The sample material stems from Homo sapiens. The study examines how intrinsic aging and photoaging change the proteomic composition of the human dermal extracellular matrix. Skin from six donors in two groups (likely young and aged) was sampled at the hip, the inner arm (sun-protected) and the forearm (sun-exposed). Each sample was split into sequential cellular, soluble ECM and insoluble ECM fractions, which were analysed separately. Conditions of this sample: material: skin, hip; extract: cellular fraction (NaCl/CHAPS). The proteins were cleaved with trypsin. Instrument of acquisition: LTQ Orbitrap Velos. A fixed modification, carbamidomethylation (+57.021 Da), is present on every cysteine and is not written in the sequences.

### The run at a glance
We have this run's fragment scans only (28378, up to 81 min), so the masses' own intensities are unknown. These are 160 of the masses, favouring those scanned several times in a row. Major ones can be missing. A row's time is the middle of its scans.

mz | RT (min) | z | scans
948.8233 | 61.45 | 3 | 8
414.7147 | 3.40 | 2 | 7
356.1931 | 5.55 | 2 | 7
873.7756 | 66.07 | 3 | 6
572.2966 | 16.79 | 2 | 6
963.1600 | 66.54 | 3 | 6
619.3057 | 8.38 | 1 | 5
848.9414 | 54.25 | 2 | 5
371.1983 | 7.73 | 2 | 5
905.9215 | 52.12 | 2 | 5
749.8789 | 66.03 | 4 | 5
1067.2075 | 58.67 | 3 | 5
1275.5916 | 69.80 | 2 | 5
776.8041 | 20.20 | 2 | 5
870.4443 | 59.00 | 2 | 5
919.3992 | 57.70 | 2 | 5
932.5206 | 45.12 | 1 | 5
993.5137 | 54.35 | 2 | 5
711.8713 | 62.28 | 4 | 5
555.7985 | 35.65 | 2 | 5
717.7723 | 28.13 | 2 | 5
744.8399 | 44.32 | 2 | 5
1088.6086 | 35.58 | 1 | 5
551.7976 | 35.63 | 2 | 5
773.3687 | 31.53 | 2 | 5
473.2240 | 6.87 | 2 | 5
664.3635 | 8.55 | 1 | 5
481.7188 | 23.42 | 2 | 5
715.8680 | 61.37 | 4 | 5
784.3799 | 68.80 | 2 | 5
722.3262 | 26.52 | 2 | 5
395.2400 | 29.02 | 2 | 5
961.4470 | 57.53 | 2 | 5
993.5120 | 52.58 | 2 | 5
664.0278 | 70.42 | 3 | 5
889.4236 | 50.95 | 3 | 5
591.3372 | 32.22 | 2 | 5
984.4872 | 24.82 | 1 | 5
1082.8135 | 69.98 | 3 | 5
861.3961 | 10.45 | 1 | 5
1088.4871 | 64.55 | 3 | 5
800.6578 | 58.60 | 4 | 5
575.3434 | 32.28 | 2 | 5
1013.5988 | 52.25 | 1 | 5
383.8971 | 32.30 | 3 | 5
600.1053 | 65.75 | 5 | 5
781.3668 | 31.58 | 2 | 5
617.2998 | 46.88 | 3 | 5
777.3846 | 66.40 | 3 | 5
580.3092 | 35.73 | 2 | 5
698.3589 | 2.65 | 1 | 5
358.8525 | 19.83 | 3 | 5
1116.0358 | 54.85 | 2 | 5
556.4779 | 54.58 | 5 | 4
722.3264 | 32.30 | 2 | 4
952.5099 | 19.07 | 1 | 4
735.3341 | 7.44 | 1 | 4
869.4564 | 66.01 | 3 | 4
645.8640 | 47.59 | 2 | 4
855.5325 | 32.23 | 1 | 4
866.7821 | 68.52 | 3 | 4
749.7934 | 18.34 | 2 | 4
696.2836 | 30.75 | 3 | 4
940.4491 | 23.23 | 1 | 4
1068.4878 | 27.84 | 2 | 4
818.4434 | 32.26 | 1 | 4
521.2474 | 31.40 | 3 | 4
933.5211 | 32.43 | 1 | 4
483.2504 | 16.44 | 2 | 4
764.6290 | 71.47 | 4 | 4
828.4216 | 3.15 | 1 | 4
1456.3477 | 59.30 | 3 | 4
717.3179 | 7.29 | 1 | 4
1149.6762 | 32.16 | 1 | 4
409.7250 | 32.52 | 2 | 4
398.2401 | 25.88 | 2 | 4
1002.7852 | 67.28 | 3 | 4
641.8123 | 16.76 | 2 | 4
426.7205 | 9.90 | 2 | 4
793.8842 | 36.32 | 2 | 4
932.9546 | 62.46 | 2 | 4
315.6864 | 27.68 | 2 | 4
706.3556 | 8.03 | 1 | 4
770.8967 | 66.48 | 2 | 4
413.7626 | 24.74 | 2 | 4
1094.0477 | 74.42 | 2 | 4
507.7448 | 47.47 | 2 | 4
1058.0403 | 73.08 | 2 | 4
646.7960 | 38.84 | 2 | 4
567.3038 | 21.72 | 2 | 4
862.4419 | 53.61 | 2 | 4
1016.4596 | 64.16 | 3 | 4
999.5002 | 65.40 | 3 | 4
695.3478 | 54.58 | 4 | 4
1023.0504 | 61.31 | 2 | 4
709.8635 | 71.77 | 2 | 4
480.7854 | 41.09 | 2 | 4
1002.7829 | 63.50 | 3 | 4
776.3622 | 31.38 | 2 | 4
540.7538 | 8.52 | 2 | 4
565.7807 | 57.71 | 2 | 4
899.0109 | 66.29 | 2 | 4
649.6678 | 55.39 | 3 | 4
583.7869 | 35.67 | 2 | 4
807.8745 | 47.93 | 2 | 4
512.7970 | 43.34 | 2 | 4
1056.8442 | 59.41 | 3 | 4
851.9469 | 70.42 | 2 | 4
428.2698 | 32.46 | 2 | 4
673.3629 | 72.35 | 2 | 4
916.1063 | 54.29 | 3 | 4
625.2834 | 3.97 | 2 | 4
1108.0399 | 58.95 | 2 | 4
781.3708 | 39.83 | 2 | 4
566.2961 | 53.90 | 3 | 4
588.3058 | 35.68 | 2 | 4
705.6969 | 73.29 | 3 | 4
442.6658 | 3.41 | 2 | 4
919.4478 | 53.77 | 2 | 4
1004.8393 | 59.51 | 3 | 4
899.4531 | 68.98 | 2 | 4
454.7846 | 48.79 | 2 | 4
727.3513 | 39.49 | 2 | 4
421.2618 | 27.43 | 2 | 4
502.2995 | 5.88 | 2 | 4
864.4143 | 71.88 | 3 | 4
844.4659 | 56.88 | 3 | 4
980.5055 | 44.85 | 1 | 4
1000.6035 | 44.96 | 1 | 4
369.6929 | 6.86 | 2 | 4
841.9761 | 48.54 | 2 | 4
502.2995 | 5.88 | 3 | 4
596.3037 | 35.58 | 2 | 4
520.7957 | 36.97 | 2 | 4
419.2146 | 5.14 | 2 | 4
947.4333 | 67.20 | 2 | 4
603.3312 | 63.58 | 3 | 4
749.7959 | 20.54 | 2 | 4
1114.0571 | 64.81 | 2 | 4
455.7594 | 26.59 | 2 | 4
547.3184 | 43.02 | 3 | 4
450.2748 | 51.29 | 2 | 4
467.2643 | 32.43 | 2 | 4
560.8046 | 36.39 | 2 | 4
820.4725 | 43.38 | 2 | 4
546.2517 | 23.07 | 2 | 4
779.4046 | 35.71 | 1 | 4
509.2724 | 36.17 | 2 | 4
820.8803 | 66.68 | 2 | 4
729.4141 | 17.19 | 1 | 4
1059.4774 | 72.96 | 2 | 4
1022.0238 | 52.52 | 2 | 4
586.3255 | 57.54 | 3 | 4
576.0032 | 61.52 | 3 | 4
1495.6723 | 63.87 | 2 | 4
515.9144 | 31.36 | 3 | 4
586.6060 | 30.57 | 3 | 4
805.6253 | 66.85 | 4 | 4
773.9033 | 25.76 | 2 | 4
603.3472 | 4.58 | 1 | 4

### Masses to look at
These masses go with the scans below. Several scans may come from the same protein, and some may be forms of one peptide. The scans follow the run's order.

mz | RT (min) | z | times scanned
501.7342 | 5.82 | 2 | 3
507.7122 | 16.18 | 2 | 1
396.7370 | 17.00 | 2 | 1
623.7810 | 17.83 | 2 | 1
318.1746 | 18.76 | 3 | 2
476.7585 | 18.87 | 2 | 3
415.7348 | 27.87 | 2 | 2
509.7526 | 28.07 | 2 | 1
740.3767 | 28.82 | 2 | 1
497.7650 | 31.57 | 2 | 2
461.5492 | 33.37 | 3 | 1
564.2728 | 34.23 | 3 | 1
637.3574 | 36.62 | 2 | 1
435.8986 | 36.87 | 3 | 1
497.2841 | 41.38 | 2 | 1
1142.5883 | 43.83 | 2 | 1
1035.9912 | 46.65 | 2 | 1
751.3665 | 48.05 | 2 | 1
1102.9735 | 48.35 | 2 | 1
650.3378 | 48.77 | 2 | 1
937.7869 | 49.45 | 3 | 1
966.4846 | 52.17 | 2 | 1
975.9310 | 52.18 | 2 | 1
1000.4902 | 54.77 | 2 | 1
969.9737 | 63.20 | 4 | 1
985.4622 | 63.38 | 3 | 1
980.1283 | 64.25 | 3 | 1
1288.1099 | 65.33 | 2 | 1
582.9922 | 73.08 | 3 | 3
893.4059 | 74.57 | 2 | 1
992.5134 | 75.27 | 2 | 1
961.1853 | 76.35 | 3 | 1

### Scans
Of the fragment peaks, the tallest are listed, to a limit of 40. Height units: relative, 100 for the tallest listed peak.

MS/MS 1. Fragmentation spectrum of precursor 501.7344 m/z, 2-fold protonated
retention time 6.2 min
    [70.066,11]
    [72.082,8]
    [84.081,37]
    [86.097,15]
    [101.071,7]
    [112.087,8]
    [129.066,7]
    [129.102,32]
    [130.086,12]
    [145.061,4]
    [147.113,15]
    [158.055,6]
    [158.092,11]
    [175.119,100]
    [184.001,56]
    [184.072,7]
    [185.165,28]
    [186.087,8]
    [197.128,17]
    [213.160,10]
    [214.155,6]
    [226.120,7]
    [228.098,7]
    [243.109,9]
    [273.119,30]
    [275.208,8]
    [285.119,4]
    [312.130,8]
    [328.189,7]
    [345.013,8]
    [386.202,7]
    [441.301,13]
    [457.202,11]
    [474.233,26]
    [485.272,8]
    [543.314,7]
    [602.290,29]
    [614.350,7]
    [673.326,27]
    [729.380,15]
Peptide: GSGGAAGAP(ox)GER (confidence 40%)
Protein: Collagen alpha-3(VI) chain (COL6A3, P12111), if the peptide is right
Ion assignments:
- y_1, 175.119
- y_4, 474.233
- y_6, 602.290
- y_7, 673.326
- b_2, 145.061
- y_1-NH3, 158.092
- y_4-NH3, 457.202
- b_3-H2O, 184.072
- b_5-H2O, 312.130
- int. GGA, 186.087
- int. SGGA, 273.119
- Imm-P, 70.066
- Imm-R-NH3, 112.087

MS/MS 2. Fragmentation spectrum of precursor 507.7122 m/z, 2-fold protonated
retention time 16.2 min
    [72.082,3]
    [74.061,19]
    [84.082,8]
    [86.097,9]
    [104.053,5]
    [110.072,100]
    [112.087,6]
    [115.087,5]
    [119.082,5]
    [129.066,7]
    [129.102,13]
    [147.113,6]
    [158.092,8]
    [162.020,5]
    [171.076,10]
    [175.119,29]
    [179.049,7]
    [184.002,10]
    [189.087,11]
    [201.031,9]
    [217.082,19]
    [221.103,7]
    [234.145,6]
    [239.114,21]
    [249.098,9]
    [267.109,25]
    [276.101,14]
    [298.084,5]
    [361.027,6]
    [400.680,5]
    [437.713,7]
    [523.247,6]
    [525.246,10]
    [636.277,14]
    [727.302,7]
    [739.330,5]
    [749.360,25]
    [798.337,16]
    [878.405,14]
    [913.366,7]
Peptide: TDASDVKPC with a sodium ion in place of a proton (+21.982 Da) (unlocalised) (confidence 90%)
Protein: Beta-2-glycoprotein 1 (APOH, P02749)
Ion assignments:
- y_1, 179.049
- y_2, 276.101
- y_6, 727.302
- y_7, 798.337
- y_8, 913.366
- b_2, 217.082
- b_7, 739.330
- a_1, 74.061
- a_2, 189.087
- Imm-V, 72.082
- Imm-K-NH3, 84.082

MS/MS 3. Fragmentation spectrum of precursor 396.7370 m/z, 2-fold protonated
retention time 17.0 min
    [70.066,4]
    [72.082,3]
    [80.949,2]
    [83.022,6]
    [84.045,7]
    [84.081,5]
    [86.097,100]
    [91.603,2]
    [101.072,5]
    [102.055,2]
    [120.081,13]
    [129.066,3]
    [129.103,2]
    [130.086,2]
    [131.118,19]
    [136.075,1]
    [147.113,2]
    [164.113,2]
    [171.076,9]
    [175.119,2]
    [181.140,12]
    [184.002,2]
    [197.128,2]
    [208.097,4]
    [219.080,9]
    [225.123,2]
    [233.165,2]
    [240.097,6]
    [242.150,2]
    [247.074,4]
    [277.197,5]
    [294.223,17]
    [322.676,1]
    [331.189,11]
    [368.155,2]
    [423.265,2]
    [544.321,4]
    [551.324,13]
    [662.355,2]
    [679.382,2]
Peptide: AGLQELR(+6) (confidence 99%)
Protein: Isoform 3 of Protein NDRG4 (NDRG4, Q9ULP0-3) (or a close relative)
Ion assignments:
- y_1, 181.140
- y_2, 294.223
- y_3, 423.265
- y_4, 551.324
- b_2, 129.066
- b_3, 242.150
- y_1-NH3, 164.113
- y_2-NH3, 277.197
- a_2, 101.072
- Imm-E-H2O, 84.045
- Imm-L/I, 86.097
- Imm-E, 102.055

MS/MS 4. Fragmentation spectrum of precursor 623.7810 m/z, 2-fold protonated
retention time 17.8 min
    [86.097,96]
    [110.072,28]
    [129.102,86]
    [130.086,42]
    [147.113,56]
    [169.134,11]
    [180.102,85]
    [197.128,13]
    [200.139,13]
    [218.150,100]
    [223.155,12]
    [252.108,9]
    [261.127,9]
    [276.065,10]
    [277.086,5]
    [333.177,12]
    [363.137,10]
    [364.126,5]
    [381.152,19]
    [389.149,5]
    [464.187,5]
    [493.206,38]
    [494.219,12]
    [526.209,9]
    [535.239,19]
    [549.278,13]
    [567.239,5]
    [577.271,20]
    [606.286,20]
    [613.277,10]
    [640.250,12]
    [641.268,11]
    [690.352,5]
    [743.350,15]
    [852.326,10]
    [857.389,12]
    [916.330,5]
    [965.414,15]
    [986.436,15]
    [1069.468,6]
Peptide: IM(ox)ENHICDAK (confidence 99%)
Protein: Tryptase beta-2 (TPSB2, P20231) (or a close relative)
Ion assignments:
- y_1, 147.113
- y_2, 218.150
- y_3, 333.177
- y_4, 493.206
- y_5, 606.286
- y_6, 743.350
- y_7, 857.389
- y_8, 986.436
- y_9++, 567.239
- b_2, 261.127
- b_5, 641.268
- y_1-H2O, 129.102
- y_1-NH3, 130.086
- y_2-H2O, 200.139
- y_9-CH4SO, 1069.468
- y_9-CH4SO++, 535.239
- b_2-CH4SO, 197.128
- b_5-CH4SO, 577.271
- b_6-CH4SO, 690.352
- b_8-CH4SO, 965.414
- a_5, 613.277
- int. NH, 252.108
- int. CD, 276.065
- int. M(ox)E, 277.086
- int. ENH, 381.152
- int. ICD, 389.149
- int. HICD, 526.209
- Imm-L/I, 86.097
- Imm-H, 110.072

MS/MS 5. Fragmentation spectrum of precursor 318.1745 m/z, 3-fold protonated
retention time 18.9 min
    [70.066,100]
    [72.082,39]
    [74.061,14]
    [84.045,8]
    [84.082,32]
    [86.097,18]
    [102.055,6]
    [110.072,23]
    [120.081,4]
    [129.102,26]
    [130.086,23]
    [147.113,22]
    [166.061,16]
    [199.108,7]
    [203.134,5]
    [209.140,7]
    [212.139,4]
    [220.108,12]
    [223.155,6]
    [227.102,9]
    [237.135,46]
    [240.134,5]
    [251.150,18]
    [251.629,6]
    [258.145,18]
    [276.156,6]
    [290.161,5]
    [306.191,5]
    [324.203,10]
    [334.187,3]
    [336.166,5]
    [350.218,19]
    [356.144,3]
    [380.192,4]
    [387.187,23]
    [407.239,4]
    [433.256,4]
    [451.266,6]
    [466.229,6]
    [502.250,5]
Peptide: VHLTPEEK (confidence 99%)
Protein: Hemoglobin subunit beta (HBB, P68871) (or a close relative)
Ion assignments:
- y_1, 147.113
- y_1++, 74.061
- y_2, 276.156
- y_4, 502.250
- y_4++, 251.629
- b_2, 237.135
- b_3, 350.218
- b_4, 451.266
- y_1-H2O, 129.102
- y_1-NH3, 130.086
- y_2-H2O, 258.145
- y_3-H2O, 387.187
- b_4-H2O, 433.256
- a_2, 209.140
- int. TP, 199.108
- int. HL-CO, 223.155
- int. PE, 227.102
- int. HL, 251.150
- int. PEE, 356.144
- Imm-P, 70.066
- Imm-V, 72.082
- Imm-E-H2O, 84.045
- Imm-K-NH3, 84.082
- Imm-L/I, 86.097
- Imm-E, 102.055
- Imm-H, 110.072

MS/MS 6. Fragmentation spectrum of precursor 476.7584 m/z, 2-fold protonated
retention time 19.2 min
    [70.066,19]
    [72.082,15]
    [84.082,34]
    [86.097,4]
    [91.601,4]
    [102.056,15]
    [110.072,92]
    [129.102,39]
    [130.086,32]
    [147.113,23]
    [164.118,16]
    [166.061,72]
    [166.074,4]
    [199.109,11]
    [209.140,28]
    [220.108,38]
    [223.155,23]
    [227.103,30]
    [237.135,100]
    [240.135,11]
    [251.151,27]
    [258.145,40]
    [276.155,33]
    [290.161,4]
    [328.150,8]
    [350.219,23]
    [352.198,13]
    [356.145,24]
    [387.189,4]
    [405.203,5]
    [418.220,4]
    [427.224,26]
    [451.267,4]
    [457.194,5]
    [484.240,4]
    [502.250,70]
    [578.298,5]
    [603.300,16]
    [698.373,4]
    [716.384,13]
Same neutral mass as scan 5, in a different charge state and at about the same time. The peaks in common include scan 5's b_2, b_3, b_4, y_1, y_2 and y_4.
Peptide: VHLTPEEK (confidence 99%)
Protein: Hemoglobin subunit beta (HBB, P68871) (or a close relative)
Ion assignments:
- y_1, 147.113
- y_2, 276.155
- y_3, 405.203
- y_4, 502.250
- y_5, 603.300
- y_6, 716.384
- y_7++, 427.224
- b_2, 237.135
- b_3, 350.219
- b_4, 451.267
- y_1-H2O, 129.102
- y_1-NH3, 130.086
- y_2-H2O, 258.145
- y_3-H2O, 387.189
- y_4-H2O, 484.240
- y_6-H2O, 698.373
- y_7-H2O++, 418.220
- a_2, 209.140
- int. TP, 199.109
- int. HL-CO, 223.155
- int. PE, 227.103
- int. HL, 251.151
- int. TPE, 328.150
- int. HLT, 352.198
- int. PEE, 356.145
- int. TPEE, 457.194
- Imm-P, 70.066
- Imm-V, 72.082
- Imm-K-NH3, 84.082
- Imm-L/I, 86.097
- Imm-E, 102.056
- Imm-H, 110.072

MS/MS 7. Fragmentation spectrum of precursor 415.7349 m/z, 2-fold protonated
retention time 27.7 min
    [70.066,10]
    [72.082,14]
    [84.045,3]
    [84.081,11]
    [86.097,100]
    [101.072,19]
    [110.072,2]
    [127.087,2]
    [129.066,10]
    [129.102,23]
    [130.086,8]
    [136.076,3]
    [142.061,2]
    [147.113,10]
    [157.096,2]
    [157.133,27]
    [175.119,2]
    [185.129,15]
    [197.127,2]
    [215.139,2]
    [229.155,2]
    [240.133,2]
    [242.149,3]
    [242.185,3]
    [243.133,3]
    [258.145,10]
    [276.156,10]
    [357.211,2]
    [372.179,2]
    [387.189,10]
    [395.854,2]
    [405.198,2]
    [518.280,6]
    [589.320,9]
Peptide: GALALEEK (confidence 99%)
Protein: Myosin-9 (MYH9, P35579)
Ion assignments:
- y_1, 147.113
- y_2, 276.156
- y_3, 405.198
- y_4, 518.280
- y_5, 589.320
- b_2, 129.066
- b_3, 242.149
- y_1-H2O, 129.102
- y_1-NH3, 130.086
- y_2-H2O, 258.145
- y_3-H2O, 387.189
- a_2, 101.072
- int. AL-CO, 157.133
- int. AL, 185.129
- int. LE-CO, 215.139
- int. LE, 243.133
- int. LEE, 372.179
- Imm-E-H2O, 84.045
- Imm-K-NH3, 84.081
- Imm-L/I, 86.097

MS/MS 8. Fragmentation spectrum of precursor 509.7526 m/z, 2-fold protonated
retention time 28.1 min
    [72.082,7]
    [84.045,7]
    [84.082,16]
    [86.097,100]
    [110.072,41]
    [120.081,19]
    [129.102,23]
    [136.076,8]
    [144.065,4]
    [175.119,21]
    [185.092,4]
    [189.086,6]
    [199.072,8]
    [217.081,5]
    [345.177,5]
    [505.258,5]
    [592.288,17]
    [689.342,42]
Peptide: DTLPSCAVR (confidence 95%)
Protein: N-acetylmuramoyl-L-alanine amidase (PGLYRP2, Q96PD5)
Ion assignments:
- y_1, 175.119
- y_4, 505.258
- y_5, 592.288
- y_6, 689.342
- y_6++, 345.177
- b_2, 217.081
- b_2-H2O, 199.072
- a_2, 189.086
- int. PS, 185.092
- Imm-V, 72.082
- Imm-L/I, 86.097

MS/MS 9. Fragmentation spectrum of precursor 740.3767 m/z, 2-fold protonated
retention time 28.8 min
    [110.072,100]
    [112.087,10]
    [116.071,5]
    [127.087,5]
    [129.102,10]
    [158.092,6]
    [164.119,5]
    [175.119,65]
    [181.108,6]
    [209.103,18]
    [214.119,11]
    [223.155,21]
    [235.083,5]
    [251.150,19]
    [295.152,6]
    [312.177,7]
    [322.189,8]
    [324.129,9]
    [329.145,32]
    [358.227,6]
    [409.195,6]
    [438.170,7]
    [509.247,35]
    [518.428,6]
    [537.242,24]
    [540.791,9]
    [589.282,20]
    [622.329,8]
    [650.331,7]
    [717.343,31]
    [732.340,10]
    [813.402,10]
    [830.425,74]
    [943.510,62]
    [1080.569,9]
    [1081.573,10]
Peptide: VNDAHLLQYNHR (confidence 99%)
Protein: Galectin-3 (LGALS3, P17931)
Ion assignments:
- y_1, 175.119
- y_2, 312.177
- y_4, 589.282
- y_5, 717.343
- y_6, 830.425
- y_7, 943.510
- y_8, 1080.569
- y_8++, 540.791
- b_2, 214.119
- b_3, 329.145
- b_5, 537.242
- b_6, 650.331
- y_1-NH3, 158.092
- y_2-NH3, 295.152
- y_3-NH3, 409.195
- y_6-NH3, 813.402
- a_5, 509.247
- a_6, 622.329
- int. AH-CO, 181.108
- int. AH, 209.103
- int. HL-CO, 223.155
- int. HL, 251.150
- int. AHL, 322.189
- int. DAH, 324.129
- int. NDAH, 438.170
- Imm-H, 110.072
- Imm-R-NH3, 112.087
- y_8 13C, 1081.573

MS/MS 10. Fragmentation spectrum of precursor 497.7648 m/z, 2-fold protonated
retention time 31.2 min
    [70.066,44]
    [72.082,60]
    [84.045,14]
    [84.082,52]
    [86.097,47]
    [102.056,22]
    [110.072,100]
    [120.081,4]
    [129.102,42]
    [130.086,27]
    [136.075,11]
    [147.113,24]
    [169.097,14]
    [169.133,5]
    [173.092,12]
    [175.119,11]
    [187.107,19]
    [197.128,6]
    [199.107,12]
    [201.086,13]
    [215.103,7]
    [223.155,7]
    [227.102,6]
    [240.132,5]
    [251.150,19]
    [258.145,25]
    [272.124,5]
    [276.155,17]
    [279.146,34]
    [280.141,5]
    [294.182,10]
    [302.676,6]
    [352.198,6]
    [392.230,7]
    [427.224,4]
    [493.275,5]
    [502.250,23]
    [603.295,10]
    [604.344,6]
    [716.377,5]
Relative to scan 6, the neutral mass is about 42.01 Da heavier. Shared peaks include that scan's y_1, y_2, y_4, y_5, y_6 and y_7++. Moved by the same mass: that scan's b_2 to 279.146, b_3 to 392.230, b_4 to 493.275.
Peptide: (ac)-VHLTPEEK (confidence 99%)
Protein: Hemoglobin subunit beta (HBB, P68871) (or a close relative)
Ion assignments:
- y_1, 147.113
- y_2, 276.155
- y_4, 502.250
- y_5, 603.295
- y_6, 716.377
- y_7++, 427.224
- b_2, 279.146
- b_3, 392.230
- b_4, 493.275
- y_1-H2O, 129.102
- y_1-NH3, 130.086
- y_2-H2O, 258.145
- a_2, 251.150
- int. TP, 199.107
- int. PE, 227.102
- int. HLT, 352.198
- Imm-P, 70.066
- Imm-V, 72.082
- Imm-E-H2O, 84.045
- Imm-K-NH3, 84.082
- Imm-L/I, 86.097
- Imm-E, 102.056
- Imm-H, 110.072

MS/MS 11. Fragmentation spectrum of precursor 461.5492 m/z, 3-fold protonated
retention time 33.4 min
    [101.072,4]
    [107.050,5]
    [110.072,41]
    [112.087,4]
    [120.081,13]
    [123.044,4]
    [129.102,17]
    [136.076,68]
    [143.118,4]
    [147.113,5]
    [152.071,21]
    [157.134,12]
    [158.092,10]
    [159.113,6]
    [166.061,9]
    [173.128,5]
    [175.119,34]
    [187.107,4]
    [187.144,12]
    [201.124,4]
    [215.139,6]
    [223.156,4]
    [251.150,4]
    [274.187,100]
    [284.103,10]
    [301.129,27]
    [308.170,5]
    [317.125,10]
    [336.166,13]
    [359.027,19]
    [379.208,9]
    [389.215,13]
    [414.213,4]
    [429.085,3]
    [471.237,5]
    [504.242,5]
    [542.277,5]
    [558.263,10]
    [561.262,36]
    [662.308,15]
Peptide: unidentified

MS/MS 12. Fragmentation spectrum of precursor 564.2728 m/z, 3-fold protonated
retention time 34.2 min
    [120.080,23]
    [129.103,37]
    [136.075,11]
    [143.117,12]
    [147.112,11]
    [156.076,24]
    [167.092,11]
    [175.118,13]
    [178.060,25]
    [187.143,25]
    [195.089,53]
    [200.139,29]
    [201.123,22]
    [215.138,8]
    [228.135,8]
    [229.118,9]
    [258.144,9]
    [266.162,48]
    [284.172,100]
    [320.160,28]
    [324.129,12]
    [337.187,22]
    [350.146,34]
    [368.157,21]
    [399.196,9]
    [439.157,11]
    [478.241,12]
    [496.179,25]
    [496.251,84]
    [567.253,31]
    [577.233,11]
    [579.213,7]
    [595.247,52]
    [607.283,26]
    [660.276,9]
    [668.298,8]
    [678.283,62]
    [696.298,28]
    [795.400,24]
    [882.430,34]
Peptide: GHEDGVTISGLEPDHK (confidence 99%)
Protein: Tenascin-X (TNXB, P22105)
Ion assignments:
- y_1, 147.112
- y_2, 284.172
- y_3, 399.196
- y_4, 496.251
- y_7, 795.400
- y_8, 882.430
- b_2, 195.089
- b_3, 324.129
- b_4, 439.157
- b_5, 496.179
- b_6, 595.247
- b_7, 696.298
- y_1-H2O, 129.103
- y_2-H2O, 266.162
- y_4-H2O, 478.241
- y_5-H2O, 607.283
- b_6-H2O, 577.233
- b_7-H2O, 678.283
- a_2, 167.092
- a_6, 567.253
- a_7, 668.298
- int. TI-CO, 187.143
- int. VT, 201.123
- int. TI, 215.138
- int. GVT, 258.144
- int. PDH, 350.146

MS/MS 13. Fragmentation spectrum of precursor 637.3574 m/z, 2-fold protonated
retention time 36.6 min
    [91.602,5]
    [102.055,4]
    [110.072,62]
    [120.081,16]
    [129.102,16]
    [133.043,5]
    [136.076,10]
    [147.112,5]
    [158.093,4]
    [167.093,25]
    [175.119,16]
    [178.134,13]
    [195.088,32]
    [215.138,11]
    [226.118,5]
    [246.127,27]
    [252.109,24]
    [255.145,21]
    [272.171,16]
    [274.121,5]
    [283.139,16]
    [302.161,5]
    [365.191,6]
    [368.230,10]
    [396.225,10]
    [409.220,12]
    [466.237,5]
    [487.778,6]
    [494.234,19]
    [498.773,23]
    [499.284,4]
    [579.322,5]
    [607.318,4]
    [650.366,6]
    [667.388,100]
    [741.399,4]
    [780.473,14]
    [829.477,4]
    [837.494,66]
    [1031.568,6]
Peptide: LEGHGLPANLPR (confidence 99%)
Protein: EH domain-containing protein 2 (EHD2, Q9NZN4)
Ion assignments:
- y_1, 175.119
- y_2, 272.171
- y_6, 667.388
- y_7, 780.473
- y_8, 837.494
- y_9++, 487.778
- y_10, 1031.568
- b_5, 494.234
- b_6, 607.318
- y_1-NH3, 158.093
- y_2-NH3, 255.145
- y_3-NH3, 368.230
- y_6-NH3, 650.366
- a_2, 215.138
- a_5, 466.237
- a_6, 579.322
- int. GH-CO, 167.093
- int. GH, 195.088
- int. GHG, 252.109
- int. PAN, 283.139
- int. GHGL, 365.191
- int. LPAN, 396.225
- Imm-E, 102.055
- Imm-H, 110.072

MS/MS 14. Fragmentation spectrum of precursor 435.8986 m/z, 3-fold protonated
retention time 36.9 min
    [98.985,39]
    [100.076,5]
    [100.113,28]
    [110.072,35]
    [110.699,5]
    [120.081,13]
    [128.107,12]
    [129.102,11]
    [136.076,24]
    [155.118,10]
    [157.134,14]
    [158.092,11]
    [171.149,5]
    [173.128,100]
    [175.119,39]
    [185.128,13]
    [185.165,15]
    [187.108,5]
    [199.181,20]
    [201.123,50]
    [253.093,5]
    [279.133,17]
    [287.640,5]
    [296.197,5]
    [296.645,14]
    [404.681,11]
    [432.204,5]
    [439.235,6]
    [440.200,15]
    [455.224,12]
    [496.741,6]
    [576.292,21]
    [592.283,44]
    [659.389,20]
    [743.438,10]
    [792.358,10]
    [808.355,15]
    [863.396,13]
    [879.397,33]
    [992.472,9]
Peptide: LSIIATDH(ox)TYR (confidence 65%)
Protein: Collagen alpha-1(VI) chain (COL6A1, P12109), if the peptide is right
Ion assignments:
- y_1, 175.119
- y_3, 439.235
- y_4, 592.283
- y_4++, 296.645
- y_6, 808.355
- y_6++, 404.681
- y_7, 879.397
- y_7++, 440.200
- y_8, 992.472
- y_8++, 496.741
- b_2, 201.123
- y_1-NH3, 158.092
- y_4-H2O++, 287.640
- b_3-H2O, 296.197
- a_2, 173.128
- int. IA-CO, 157.134
- int. IA, 185.128
- Imm-H, 110.072
- Imm-Y, 136.076

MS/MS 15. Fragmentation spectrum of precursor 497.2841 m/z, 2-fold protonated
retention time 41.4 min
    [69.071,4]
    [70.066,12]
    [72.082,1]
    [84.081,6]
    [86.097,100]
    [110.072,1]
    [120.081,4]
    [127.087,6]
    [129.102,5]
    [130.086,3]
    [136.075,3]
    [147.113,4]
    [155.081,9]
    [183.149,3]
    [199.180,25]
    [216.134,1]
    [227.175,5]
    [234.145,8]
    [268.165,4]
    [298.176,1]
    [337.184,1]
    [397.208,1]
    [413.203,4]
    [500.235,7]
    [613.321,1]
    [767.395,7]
Peptide: unknown

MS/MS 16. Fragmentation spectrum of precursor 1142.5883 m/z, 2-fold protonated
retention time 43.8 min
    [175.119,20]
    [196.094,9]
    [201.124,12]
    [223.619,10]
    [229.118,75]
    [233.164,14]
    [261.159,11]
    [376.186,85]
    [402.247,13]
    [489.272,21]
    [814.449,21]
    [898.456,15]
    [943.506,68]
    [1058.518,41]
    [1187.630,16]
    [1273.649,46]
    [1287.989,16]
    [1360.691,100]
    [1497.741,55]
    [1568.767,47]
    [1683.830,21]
Peptide: VEFLLNAHSSKDEVQNAVQR (confidence 99%)
Protein: Collagen alpha-3(VI) chain (COL6A3, P12111)
Ion assignments:
- y_1, 175.119
- y_3, 402.247
- y_7, 814.449
- y_8, 943.506
- y_9, 1058.518
- y_11, 1273.649
- y_12, 1360.691
- y_13, 1497.741
- y_14, 1568.767
- y_16++, 898.456
- b_2, 229.118
- b_3, 376.186
- b_4, 489.272
- a_2, 201.124
- int. FL-CO, 233.164
- int. FL, 261.159

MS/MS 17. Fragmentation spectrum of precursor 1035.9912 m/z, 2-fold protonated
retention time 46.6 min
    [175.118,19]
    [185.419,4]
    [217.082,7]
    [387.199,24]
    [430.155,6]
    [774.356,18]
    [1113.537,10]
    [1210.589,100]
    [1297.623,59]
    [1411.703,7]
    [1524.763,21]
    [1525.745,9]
Peptide: SEGSSVNLSPPLEQCVPDR (confidence 90%)
Protein: Prothrombin (F2, P00734)
Ion assignments:
- y_1, 175.118
- y_3, 387.199
- y_9, 1113.537
- y_10, 1210.589
- y_13, 1524.763
- b_2, 217.082
- b_8, 774.356
- b_13, 1297.623
- b_5-H2O, 430.155

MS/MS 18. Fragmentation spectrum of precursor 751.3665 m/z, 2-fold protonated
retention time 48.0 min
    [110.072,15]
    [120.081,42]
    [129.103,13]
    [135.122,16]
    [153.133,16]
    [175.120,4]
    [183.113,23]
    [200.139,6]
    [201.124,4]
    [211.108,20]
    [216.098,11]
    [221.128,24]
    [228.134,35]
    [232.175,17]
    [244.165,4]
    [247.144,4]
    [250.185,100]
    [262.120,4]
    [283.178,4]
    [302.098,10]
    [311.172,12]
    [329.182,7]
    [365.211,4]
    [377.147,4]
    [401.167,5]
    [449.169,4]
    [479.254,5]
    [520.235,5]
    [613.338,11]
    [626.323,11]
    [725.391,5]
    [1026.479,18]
Peptide: LNTFGDEVFNDPK(+6) (confidence 99%)
Protein: Laminin subunit gamma-1 (LAMC1, P11047)
Ion assignments:
- y_1, 153.133
- y_2, 250.185
- y_3, 365.211
- y_4, 479.254
- y_5, 626.323
- y_6, 725.391
- y_9, 1026.479
- b_2, 228.134
- b_3, 329.182
- y_1-H2O, 135.122
- y_2-H2O, 232.175
- b_2-NH3, 211.108
- b_3-H2O, 311.172
- a_2, 200.139
- int. NT, 216.098
- int. VF, 247.144
- int. FN, 262.120
- int. GDE, 302.098
- int. FND, 377.147
- int. GDEV, 401.167
- int. FGDE, 449.169
- Imm-F, 120.081

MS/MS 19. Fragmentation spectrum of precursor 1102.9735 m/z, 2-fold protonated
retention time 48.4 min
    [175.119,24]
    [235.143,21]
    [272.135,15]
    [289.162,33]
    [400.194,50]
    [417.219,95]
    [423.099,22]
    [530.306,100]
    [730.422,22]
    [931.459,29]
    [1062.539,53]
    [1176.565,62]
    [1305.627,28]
Peptide: VYCDM(ox)NTENGGW(diox)TVIQNR (confidence 40%)
Protein: Fibrinogen beta chain (FGB, P02675), if the peptide is right
Ion assignments:
- y_1, 175.119
- y_2, 289.162
- y_3, 417.219
- y_4, 530.306
- y_6, 730.422
- y_9, 1062.539
- y_10, 1176.565
- y_11, 1305.627
- y_2-NH3, 272.135
- y_3-NH3, 400.194
- y_7-NH3, 931.459
- a_2, 235.143
- int. CDM(ox), 423.099

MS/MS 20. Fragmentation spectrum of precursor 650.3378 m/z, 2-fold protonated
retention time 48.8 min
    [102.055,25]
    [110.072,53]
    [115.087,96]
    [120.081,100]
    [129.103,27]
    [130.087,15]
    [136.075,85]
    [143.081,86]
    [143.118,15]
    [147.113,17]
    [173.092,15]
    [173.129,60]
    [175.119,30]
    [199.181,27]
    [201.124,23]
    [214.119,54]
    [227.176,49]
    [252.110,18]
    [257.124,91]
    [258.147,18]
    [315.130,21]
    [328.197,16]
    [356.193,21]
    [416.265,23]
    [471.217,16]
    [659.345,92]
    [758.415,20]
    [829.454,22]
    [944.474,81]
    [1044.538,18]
Peptide: (carb)-VNVDAVGGEALGR (confidence 90%)
Protein: Hemoglobin subunit delta (HBD, P02042) (or a close relative)
Ion assignments:
- y_1, 175.119
- y_4, 416.265
- y_7, 659.345
- y_8, 758.415
- y_9, 829.454
- y_10, 944.474
- b_1, 143.081
- b_2, 257.124
- b_3, 356.193
- b_4, 471.217
- a_1, 115.087
- a_3, 328.197
- int. NV, 214.119
- int. GGEA, 315.130
- Imm-E, 102.055

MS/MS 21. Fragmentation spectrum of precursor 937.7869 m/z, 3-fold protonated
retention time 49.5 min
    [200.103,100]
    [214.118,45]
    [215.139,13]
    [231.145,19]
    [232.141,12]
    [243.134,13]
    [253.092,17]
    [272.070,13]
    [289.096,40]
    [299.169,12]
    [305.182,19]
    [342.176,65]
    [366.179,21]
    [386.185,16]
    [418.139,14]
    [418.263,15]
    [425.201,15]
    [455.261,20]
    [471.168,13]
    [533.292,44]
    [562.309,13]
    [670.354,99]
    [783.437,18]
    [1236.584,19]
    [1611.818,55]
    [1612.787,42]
Peptide: (carb)-VAQLEAQCQEPCKDTVQIHDITGK (confidence 35%)
Protein: Fibrinogen gamma chain (FGG, P02679), if the peptide is right
Ion assignments:
- y_3, 305.182
- y_4, 418.263
- y_5, 533.292
- y_6, 670.354
- y_7, 783.437
- y_14, 1611.818
- b_2, 214.118
- b_3, 342.176
- b_4, 455.261
- int. AQ, 200.103
- int. IT, 215.139
- int. LE, 243.134
- int. HD, 253.092
- int. QC, 289.096
- int. IHD, 366.179
- int. PCK, 386.185
- int. CQE, 418.139

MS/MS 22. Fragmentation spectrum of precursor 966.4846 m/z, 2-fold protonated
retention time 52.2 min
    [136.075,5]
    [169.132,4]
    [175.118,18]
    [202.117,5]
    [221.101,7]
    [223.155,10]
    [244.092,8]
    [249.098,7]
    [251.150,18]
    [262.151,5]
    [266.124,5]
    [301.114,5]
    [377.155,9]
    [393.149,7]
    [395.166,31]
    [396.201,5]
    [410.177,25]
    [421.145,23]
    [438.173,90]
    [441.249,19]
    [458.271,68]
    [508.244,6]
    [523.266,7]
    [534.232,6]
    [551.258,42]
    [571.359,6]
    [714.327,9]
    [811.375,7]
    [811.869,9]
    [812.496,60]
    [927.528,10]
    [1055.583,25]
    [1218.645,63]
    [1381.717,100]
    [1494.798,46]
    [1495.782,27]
Peptide: (carb)-EQHLYYQDQLLPVSR (confidence 90%)
Protein: Tryptase beta-2 (TPSB2, P20231) (or a close relative)
Ion assignments:
- y_1, 175.118
- y_2, 262.151
- y_4, 458.271
- y_5, 571.359
- y_7, 812.496
- y_8, 927.528
- y_9, 1055.583
- y_10, 1218.645
- y_11, 1381.717
- y_12, 1494.798
- b_2, 301.114
- b_3, 438.173
- b_4, 551.258
- b_5, 714.327
- y_4-NH3, 441.249
- b_3-NH3, 421.145
- b_4-NH3, 534.232
- a_3, 410.177
- a_4, 523.266
- int. HL-CO, 223.155
- int. QD, 244.092
- int. HL, 251.150
- int. QH, 266.124
- Imm-Y, 136.075

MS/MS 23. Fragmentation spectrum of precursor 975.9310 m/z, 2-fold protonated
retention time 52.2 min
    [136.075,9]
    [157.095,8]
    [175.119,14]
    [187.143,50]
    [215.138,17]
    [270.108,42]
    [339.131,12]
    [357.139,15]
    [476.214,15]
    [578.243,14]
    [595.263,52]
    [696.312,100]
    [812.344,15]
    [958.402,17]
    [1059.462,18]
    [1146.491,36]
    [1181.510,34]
Peptide: TLSPGDSFSTFDTPYCR (confidence 90%)
Protein: Omega-amidase NIT2 (NIT2, Q9NQR4)
Ion assignments:
- y_1, 175.119
- y_4, 595.263
- y_5, 696.312
- y_7, 958.402
- y_8, 1059.462
- y_9, 1146.491
- b_2, 215.138
- y_4-NH3, 578.243
- a_2, 187.143
- int. PGD, 270.108
- int. SPGD, 357.139
- Imm-Y, 136.075

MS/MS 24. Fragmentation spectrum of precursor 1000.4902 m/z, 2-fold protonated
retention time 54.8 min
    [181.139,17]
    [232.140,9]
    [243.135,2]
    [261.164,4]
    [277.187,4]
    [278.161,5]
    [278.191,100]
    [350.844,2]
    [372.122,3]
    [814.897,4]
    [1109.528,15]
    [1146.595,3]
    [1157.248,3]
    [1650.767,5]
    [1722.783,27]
Peptide: no confident match

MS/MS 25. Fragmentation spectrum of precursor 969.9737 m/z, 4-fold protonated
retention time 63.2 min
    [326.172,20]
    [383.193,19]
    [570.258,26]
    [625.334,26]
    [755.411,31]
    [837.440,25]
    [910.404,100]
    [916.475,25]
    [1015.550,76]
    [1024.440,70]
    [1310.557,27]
Peptide: EGRPVYISLPHFLYASPDVSEPIDGLNPNEEEHR (confidence 60%)
Protein: Platelet glycoprotein 4 (CD36, P16671), if the peptide is right
Ion assignments:
- y_4, 570.258
- y_7, 910.404
- y_8, 1024.440
- b_9, 1015.550
- b_11++, 625.334
- b_13++, 755.411
- int. PID, 326.172
- int. PIDG, 383.193

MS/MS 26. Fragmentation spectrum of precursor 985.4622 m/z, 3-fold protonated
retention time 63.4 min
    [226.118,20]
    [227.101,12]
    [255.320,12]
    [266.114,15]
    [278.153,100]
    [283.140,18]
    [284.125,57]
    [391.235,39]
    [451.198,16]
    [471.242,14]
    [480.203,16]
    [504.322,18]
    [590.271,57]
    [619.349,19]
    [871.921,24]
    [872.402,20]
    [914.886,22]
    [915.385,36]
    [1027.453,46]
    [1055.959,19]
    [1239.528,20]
Peptide: GPEGPQGPP(ox)GHQGPP(ox)GPDECEILDIIMK (confidence 30%)
Protein: Collagen alpha-1(VI) chain (COL6A1, P12109), if the peptide is right
Ion assignments:
- y_2, 278.153
- y_3, 391.235
- y_4, 504.322
- y_5, 619.349
- y_15++, 871.921
- b_3, 284.125
- b_11, 1027.453
- b_3-H2O, 266.114
- int. PQ, 226.118
- int. PE, 227.101
- int. GPQ, 283.140
- int. EILD, 471.242
- int. PP(ox)GHQG, 590.271

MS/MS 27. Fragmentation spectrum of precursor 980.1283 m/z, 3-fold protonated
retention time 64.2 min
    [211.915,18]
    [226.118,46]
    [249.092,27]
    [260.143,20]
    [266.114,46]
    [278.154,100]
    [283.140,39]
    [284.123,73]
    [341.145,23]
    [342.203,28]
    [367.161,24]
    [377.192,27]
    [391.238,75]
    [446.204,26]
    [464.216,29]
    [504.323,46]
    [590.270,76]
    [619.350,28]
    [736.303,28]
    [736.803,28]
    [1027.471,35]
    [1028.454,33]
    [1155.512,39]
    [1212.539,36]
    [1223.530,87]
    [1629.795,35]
Peptide: GPEGPQGPP(ox)GHQGPPGPDECEILDIIMK (confidence 35%)
Protein: Collagen alpha-1(VI) chain (COL6A1, P12109), if the peptide is right
Ion assignments:
- y_2, 278.154
- y_3, 391.238
- y_4, 504.323
- y_5, 619.350
- y_14, 1629.795
- b_3, 284.123
- b_4, 341.145
- b_11, 1027.471
- b_12, 1155.512
- b_13, 1212.539
- y_2-H2O, 260.143
- b_3-H2O, 266.114
- int. PQ, 226.118
- int. GPQ, 283.140
- int. ILD, 342.203
- int. PGPD, 367.161
- int. PPGPD, 464.216
- int. PP(ox)GHQG, 590.270

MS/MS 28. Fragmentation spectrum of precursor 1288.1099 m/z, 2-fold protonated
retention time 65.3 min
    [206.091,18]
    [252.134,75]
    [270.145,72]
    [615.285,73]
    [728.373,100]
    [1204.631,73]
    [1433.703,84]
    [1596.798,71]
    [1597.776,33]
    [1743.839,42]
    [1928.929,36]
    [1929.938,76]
Peptide: VDPATYGQFYGGDSYIILYNYR (confidence 90%)
Protein: Gelsolin (GSN, P06396)
Ion assignments:
- y_4, 615.285
- y_5, 728.373
- y_9, 1204.631
- y_12, 1433.703
- y_13, 1596.798
- y_14, 1743.839
- y_16, 1928.929
- int. PAT-H2O, 252.134
- int. PAT, 270.145
- y_16 13C, 1929.938

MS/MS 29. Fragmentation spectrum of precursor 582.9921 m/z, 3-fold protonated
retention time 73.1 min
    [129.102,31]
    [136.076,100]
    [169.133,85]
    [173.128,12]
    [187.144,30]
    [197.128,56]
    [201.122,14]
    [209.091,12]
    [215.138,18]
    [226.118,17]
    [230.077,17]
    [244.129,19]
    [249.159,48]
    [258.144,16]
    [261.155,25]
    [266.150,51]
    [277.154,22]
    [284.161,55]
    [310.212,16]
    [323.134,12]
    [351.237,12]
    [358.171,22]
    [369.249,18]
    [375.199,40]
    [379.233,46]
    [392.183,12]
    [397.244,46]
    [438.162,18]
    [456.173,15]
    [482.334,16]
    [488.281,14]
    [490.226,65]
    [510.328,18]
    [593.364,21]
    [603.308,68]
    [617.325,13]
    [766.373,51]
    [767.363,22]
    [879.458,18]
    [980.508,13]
Peptide: SGLPVSLLTLYLDNNK (confidence 99%)
Protein: Lumican (LUM, P51884)
Ion assignments:
- y_2, 261.155
- y_3, 375.199
- y_4, 490.226
- y_5, 603.308
- y_6, 766.373
- y_7, 879.458
- y_8, 980.508
- b_3, 258.144
- y_1-H2O, 129.102
- y_2-NH3, 244.129
- y_3-NH3, 358.171
- int. PVS-H2O, 266.150
- int. PVS, 284.161
- int. LPV, 310.212
- int. YLD, 392.183
- int. LPVS, 397.244
- int. PVSLL, 510.328
- Imm-Y, 136.076

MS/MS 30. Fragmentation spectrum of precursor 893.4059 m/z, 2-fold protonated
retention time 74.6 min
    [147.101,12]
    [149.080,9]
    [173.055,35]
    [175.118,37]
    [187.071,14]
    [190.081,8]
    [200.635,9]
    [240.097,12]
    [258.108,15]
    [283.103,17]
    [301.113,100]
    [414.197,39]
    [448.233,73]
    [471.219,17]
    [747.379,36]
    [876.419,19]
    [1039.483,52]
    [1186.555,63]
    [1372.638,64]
Peptide: (carb)-EQLGEFYEALDCLR (confidence 90%)
Protein: Alpha-1-acid glycoprotein 1 (ORM1, P02763)
Ion assignments:
- y_1, 175.118
- y_3, 448.233
- y_6, 747.379
- y_7, 876.419
- y_8, 1039.483
- y_9, 1186.555
- b_1, 173.055
- b_2, 301.113
- b_3, 414.197
- b_4, 471.219
- b_2-H2O, 283.103
- int. GE, 187.071

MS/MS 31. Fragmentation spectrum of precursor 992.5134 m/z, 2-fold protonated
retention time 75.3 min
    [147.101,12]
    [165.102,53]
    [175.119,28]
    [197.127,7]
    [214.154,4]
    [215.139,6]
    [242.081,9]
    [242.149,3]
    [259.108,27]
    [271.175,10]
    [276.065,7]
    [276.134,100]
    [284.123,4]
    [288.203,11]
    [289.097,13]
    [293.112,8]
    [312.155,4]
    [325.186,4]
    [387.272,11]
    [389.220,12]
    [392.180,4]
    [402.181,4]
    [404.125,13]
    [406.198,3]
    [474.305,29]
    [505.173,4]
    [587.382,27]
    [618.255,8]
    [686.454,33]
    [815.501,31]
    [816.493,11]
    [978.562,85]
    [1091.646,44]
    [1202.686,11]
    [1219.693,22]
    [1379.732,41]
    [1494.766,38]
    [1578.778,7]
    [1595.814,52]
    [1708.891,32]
Peptide: FQLTDCQIYEVLSVIR (confidence 99%)
Protein: Dihydropyrimidinase-related protein 2 (DPYSL2, Q16555)
Ion assignments:
- y_1, 175.119
- y_2, 288.203
- y_3, 387.272
- y_4, 474.305
- y_5, 587.382
- y_6, 686.454
- y_7, 815.501
- y_8, 978.562
- y_9, 1091.646
- y_10, 1219.693
- y_11, 1379.732
- y_12, 1494.766
- y_13, 1595.814
- y_14, 1708.891
- b_2, 276.134
- b_3, 389.220
- y_2-NH3, 271.175
- y_10-NH3, 1202.686
- y_13-NH3, 1578.778
- b_2-NH3, 259.108
- int. LT-H2O, 197.127
- int. QL-CO, 214.154
- int. LT, 215.139
- int. QL, 242.149
- int. DC, 276.065
- int. CQ, 289.097
- int. YE, 293.112
- int. YEV, 392.180
- int. CQI, 402.181
- int. DCQ, 404.125
- int. IYE, 406.198
- int. TDCQ, 505.173

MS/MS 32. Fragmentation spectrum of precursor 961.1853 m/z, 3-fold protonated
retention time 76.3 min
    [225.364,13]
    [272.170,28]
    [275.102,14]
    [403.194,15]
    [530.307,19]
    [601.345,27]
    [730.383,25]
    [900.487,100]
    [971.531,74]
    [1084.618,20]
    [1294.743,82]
Peptide: EYGVVLAPDGSTVAVEPLLAGLEAGLQGR (confidence 90%)
Protein: N-acetylmuramoyl-L-alanine amidase (PGLYRP2, Q96PD5)
Ion assignments:
- y_5, 530.307
- y_6, 601.345
- y_7, 730.383
- y_9, 900.487
- y_10, 971.531
- y_11, 1084.618
- y_13, 1294.743
- b_2-H2O, 275.102

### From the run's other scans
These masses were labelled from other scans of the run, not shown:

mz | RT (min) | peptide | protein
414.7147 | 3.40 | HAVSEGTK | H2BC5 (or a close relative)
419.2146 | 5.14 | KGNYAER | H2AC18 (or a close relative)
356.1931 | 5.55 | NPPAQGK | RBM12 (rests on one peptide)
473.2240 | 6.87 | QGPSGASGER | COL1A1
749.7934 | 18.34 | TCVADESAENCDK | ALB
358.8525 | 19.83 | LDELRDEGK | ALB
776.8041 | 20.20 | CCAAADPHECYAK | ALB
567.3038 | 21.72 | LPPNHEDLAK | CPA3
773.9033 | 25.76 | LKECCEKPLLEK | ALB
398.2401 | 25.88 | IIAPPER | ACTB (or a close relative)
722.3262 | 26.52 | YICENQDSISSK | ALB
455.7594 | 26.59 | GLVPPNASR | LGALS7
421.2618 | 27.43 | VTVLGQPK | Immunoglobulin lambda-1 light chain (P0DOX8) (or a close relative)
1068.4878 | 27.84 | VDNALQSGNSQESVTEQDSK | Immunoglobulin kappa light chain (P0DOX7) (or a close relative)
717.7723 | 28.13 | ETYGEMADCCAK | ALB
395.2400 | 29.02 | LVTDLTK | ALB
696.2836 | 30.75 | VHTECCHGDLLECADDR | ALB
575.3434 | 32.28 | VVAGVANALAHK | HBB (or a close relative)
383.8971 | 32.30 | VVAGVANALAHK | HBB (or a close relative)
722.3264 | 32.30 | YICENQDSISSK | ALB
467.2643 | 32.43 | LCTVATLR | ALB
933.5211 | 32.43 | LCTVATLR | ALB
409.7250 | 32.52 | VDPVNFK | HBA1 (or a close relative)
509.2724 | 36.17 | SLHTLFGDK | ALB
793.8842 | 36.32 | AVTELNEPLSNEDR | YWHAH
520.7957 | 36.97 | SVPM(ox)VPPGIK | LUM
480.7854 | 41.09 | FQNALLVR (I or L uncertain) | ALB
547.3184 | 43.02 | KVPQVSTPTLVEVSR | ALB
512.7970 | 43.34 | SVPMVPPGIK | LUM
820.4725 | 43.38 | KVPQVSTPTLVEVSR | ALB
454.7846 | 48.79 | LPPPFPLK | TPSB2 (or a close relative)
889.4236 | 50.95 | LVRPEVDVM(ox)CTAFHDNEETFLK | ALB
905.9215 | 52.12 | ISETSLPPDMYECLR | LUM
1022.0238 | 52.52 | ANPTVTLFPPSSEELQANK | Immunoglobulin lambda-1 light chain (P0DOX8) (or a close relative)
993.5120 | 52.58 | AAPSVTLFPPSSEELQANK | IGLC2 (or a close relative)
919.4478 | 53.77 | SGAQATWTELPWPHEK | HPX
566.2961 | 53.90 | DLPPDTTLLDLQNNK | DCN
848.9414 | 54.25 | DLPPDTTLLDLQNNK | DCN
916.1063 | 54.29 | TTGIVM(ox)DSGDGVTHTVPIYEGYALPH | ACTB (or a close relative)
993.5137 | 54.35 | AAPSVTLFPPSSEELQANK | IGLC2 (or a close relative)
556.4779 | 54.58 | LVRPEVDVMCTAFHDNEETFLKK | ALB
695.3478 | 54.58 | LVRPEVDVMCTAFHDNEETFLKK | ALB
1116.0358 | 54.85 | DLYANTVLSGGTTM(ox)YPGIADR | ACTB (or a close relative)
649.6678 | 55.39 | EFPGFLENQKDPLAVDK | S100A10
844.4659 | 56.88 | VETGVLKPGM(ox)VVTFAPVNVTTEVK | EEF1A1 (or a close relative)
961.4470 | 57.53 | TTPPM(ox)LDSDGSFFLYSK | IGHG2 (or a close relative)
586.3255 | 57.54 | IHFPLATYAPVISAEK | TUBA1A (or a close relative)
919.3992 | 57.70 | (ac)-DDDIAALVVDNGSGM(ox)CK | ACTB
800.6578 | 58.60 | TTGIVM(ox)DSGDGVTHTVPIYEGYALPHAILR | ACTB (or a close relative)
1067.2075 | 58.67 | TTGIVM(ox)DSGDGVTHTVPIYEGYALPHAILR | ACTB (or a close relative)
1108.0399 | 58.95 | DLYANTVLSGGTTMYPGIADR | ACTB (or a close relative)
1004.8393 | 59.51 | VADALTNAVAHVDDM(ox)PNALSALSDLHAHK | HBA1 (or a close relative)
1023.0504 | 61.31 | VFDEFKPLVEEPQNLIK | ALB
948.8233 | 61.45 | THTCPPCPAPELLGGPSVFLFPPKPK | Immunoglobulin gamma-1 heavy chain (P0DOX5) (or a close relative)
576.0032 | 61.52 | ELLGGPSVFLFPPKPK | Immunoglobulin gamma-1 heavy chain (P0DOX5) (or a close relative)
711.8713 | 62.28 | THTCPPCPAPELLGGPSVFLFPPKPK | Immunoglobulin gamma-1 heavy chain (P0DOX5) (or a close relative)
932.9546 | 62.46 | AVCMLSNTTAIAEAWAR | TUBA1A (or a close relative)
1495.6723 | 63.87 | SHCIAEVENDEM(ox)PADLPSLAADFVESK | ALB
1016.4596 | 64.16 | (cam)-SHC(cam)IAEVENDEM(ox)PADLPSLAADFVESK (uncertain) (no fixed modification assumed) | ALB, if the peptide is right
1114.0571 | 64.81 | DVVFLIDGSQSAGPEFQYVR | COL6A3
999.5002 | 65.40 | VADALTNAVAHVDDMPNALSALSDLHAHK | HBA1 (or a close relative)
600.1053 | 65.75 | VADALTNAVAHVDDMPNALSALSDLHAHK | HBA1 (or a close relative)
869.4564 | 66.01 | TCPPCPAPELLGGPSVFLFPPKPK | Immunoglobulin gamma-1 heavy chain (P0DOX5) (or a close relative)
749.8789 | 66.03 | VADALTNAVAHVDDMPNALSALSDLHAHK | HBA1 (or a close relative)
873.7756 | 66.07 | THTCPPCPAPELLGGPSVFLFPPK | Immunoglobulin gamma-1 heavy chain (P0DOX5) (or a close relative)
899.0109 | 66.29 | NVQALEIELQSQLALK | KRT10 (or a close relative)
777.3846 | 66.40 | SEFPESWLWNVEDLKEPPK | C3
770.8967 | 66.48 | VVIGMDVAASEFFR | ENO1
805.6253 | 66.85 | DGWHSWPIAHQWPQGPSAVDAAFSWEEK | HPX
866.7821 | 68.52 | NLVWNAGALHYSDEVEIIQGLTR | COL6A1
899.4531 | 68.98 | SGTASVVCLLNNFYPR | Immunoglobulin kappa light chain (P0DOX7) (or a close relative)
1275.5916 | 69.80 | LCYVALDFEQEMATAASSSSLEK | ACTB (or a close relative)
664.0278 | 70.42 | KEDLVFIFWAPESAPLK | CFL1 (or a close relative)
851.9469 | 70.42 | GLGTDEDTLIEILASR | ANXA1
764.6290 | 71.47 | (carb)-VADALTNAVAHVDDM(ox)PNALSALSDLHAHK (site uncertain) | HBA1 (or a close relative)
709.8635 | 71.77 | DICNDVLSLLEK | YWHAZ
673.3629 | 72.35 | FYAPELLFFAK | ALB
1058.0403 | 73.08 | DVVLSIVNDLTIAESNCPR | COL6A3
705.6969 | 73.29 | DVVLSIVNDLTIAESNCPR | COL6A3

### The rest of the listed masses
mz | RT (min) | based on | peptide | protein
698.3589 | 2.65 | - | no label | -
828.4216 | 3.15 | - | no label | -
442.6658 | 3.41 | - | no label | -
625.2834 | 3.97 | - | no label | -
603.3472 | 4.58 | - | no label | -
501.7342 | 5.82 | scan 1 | GSGGAAGAP(ox)GER (only a guess) | COL6A3, if the peptide is right
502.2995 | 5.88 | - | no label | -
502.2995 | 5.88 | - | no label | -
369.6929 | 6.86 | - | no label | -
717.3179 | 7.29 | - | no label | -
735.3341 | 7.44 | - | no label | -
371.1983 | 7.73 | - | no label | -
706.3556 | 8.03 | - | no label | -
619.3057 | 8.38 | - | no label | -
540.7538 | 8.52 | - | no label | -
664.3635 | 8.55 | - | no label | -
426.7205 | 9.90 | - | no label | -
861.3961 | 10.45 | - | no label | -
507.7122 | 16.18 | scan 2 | TDASDVKPC plus a sodium ion in place of a proton (+21.982 Da), site not determined | APOH
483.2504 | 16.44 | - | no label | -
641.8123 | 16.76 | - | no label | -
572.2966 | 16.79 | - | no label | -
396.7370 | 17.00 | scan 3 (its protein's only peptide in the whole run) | AGLQELR(+6) | NDRG4 (or a close relative) (rests on one peptide)
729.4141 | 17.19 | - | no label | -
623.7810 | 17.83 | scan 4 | IM(ox)ENHICDAK | TPSB2 (or a close relative)
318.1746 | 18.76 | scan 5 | VHLTPEEK | HBB (or a close relative)
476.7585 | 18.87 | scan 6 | VHLTPEEK | HBB (or a close relative)
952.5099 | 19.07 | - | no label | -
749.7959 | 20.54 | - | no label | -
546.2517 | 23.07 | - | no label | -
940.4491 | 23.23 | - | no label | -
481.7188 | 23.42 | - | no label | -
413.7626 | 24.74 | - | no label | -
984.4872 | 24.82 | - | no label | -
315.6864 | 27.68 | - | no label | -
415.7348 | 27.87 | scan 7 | GALALEEK | MYH9
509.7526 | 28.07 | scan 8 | DTLPSCAVR | PGLYRP2
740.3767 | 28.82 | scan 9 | VNDAHLLQYNHR | LGALS3
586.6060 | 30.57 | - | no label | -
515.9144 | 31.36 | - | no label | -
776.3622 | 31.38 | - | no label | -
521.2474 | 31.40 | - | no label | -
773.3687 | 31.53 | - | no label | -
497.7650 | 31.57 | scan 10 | (ac)-VHLTPEEK | HBB (or a close relative)
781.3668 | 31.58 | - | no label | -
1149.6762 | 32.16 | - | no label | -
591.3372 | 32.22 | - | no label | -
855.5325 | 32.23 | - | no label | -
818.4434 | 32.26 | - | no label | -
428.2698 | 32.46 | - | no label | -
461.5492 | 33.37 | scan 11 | no label | -
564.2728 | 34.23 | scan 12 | GHEDGVTISGLEPDHK | TNXB
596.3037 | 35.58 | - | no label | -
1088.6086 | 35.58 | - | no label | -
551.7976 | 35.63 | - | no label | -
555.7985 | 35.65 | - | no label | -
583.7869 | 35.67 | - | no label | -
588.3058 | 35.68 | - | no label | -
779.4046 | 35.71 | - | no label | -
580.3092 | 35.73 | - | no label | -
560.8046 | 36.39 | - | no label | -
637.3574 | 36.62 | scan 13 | LEGHGLPANLPR | EHD2
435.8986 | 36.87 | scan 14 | LSIIATDH(ox)TYR (uncertain) | COL6A1, if the peptide is right
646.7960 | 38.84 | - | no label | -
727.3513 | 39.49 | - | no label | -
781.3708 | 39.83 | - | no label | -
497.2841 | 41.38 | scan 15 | no label | -
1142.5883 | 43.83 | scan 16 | VEFLLNAHSSKDEVQNAVQR | COL6A3
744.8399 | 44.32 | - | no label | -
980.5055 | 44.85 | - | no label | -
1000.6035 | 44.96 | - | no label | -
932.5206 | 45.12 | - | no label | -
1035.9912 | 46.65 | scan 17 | SEGSSVNLSPPLEQCVPDR | F2
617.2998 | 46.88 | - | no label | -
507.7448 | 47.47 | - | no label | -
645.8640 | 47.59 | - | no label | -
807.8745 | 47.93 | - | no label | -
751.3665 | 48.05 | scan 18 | LNTFGDEVFNDPK(+6) | LAMC1
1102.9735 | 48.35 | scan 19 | VYCDM(ox)NTENGGW(diox)TVIQNR (only a guess) | FGB, if the peptide is right
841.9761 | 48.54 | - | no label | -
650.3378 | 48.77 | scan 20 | (carb)-VNVDAVGGEALGR | HBD (or a close relative)
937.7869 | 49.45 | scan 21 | (carb)-VAQLEAQCQEPCKDTVQIHDITGK (only a guess) | FGG, if the peptide is right
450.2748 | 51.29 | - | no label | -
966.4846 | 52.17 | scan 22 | (carb)-EQHLYYQDQLLPVSR | TPSB2 (or a close relative)
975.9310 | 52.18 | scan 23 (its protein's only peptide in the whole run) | TLSPGDSFSTFDTPYCR | NIT2 (rests on one peptide)
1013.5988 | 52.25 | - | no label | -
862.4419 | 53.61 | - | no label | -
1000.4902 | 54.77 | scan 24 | no label | -
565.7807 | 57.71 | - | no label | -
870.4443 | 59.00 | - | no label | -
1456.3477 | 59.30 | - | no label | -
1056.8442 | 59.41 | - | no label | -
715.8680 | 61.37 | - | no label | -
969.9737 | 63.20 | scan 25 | EGRPVYISLPHFLYASPDVSEPIDGLNPNEEEHR (uncertain) | CD36, if the peptide is right
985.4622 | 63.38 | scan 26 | GPEGPQGPP(ox)GHQGPP(ox)GPDECEILDIIMK (only a guess) | COL6A1, if the peptide is right
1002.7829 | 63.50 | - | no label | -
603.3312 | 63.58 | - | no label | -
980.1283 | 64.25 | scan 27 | GPEGPQGPP(ox)GHQGPPGPDECEILDIIMK (only a guess) | COL6A1, if the peptide is right
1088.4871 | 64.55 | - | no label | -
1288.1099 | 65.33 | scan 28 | VDPATYGQFYGGDSYIILYNYR | GSN
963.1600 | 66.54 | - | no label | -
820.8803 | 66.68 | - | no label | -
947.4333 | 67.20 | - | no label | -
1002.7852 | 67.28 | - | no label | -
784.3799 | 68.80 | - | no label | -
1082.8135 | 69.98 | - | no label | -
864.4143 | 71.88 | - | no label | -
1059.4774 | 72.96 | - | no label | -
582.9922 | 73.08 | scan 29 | SGLPVSLLTLYLDNNK | LUM
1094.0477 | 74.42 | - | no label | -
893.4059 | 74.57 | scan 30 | (carb)-EQLGEFYEALDCLR | ORM1
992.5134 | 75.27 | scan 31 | FQLTDCQIYEVLSVIR | DPYSL2
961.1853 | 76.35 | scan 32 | EYGVVLAPDGSTVAVEPLLAGLEAGLQGR | PGLYRP2

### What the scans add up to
- Scans 4 and 22: 2 peptides of Tryptase beta-2 (TPSB2, P20231). These scans cover residues 92-106 and 182-191 of its 275 residues. Each could also come from a close relative.
- Scans 8 and 32: 2 peptides of N-acetylmuramoyl-L-alanine amidase (PGLYRP2, Q96PD5). These scans cover residues 107-135 and 501-509 of its 576 residues.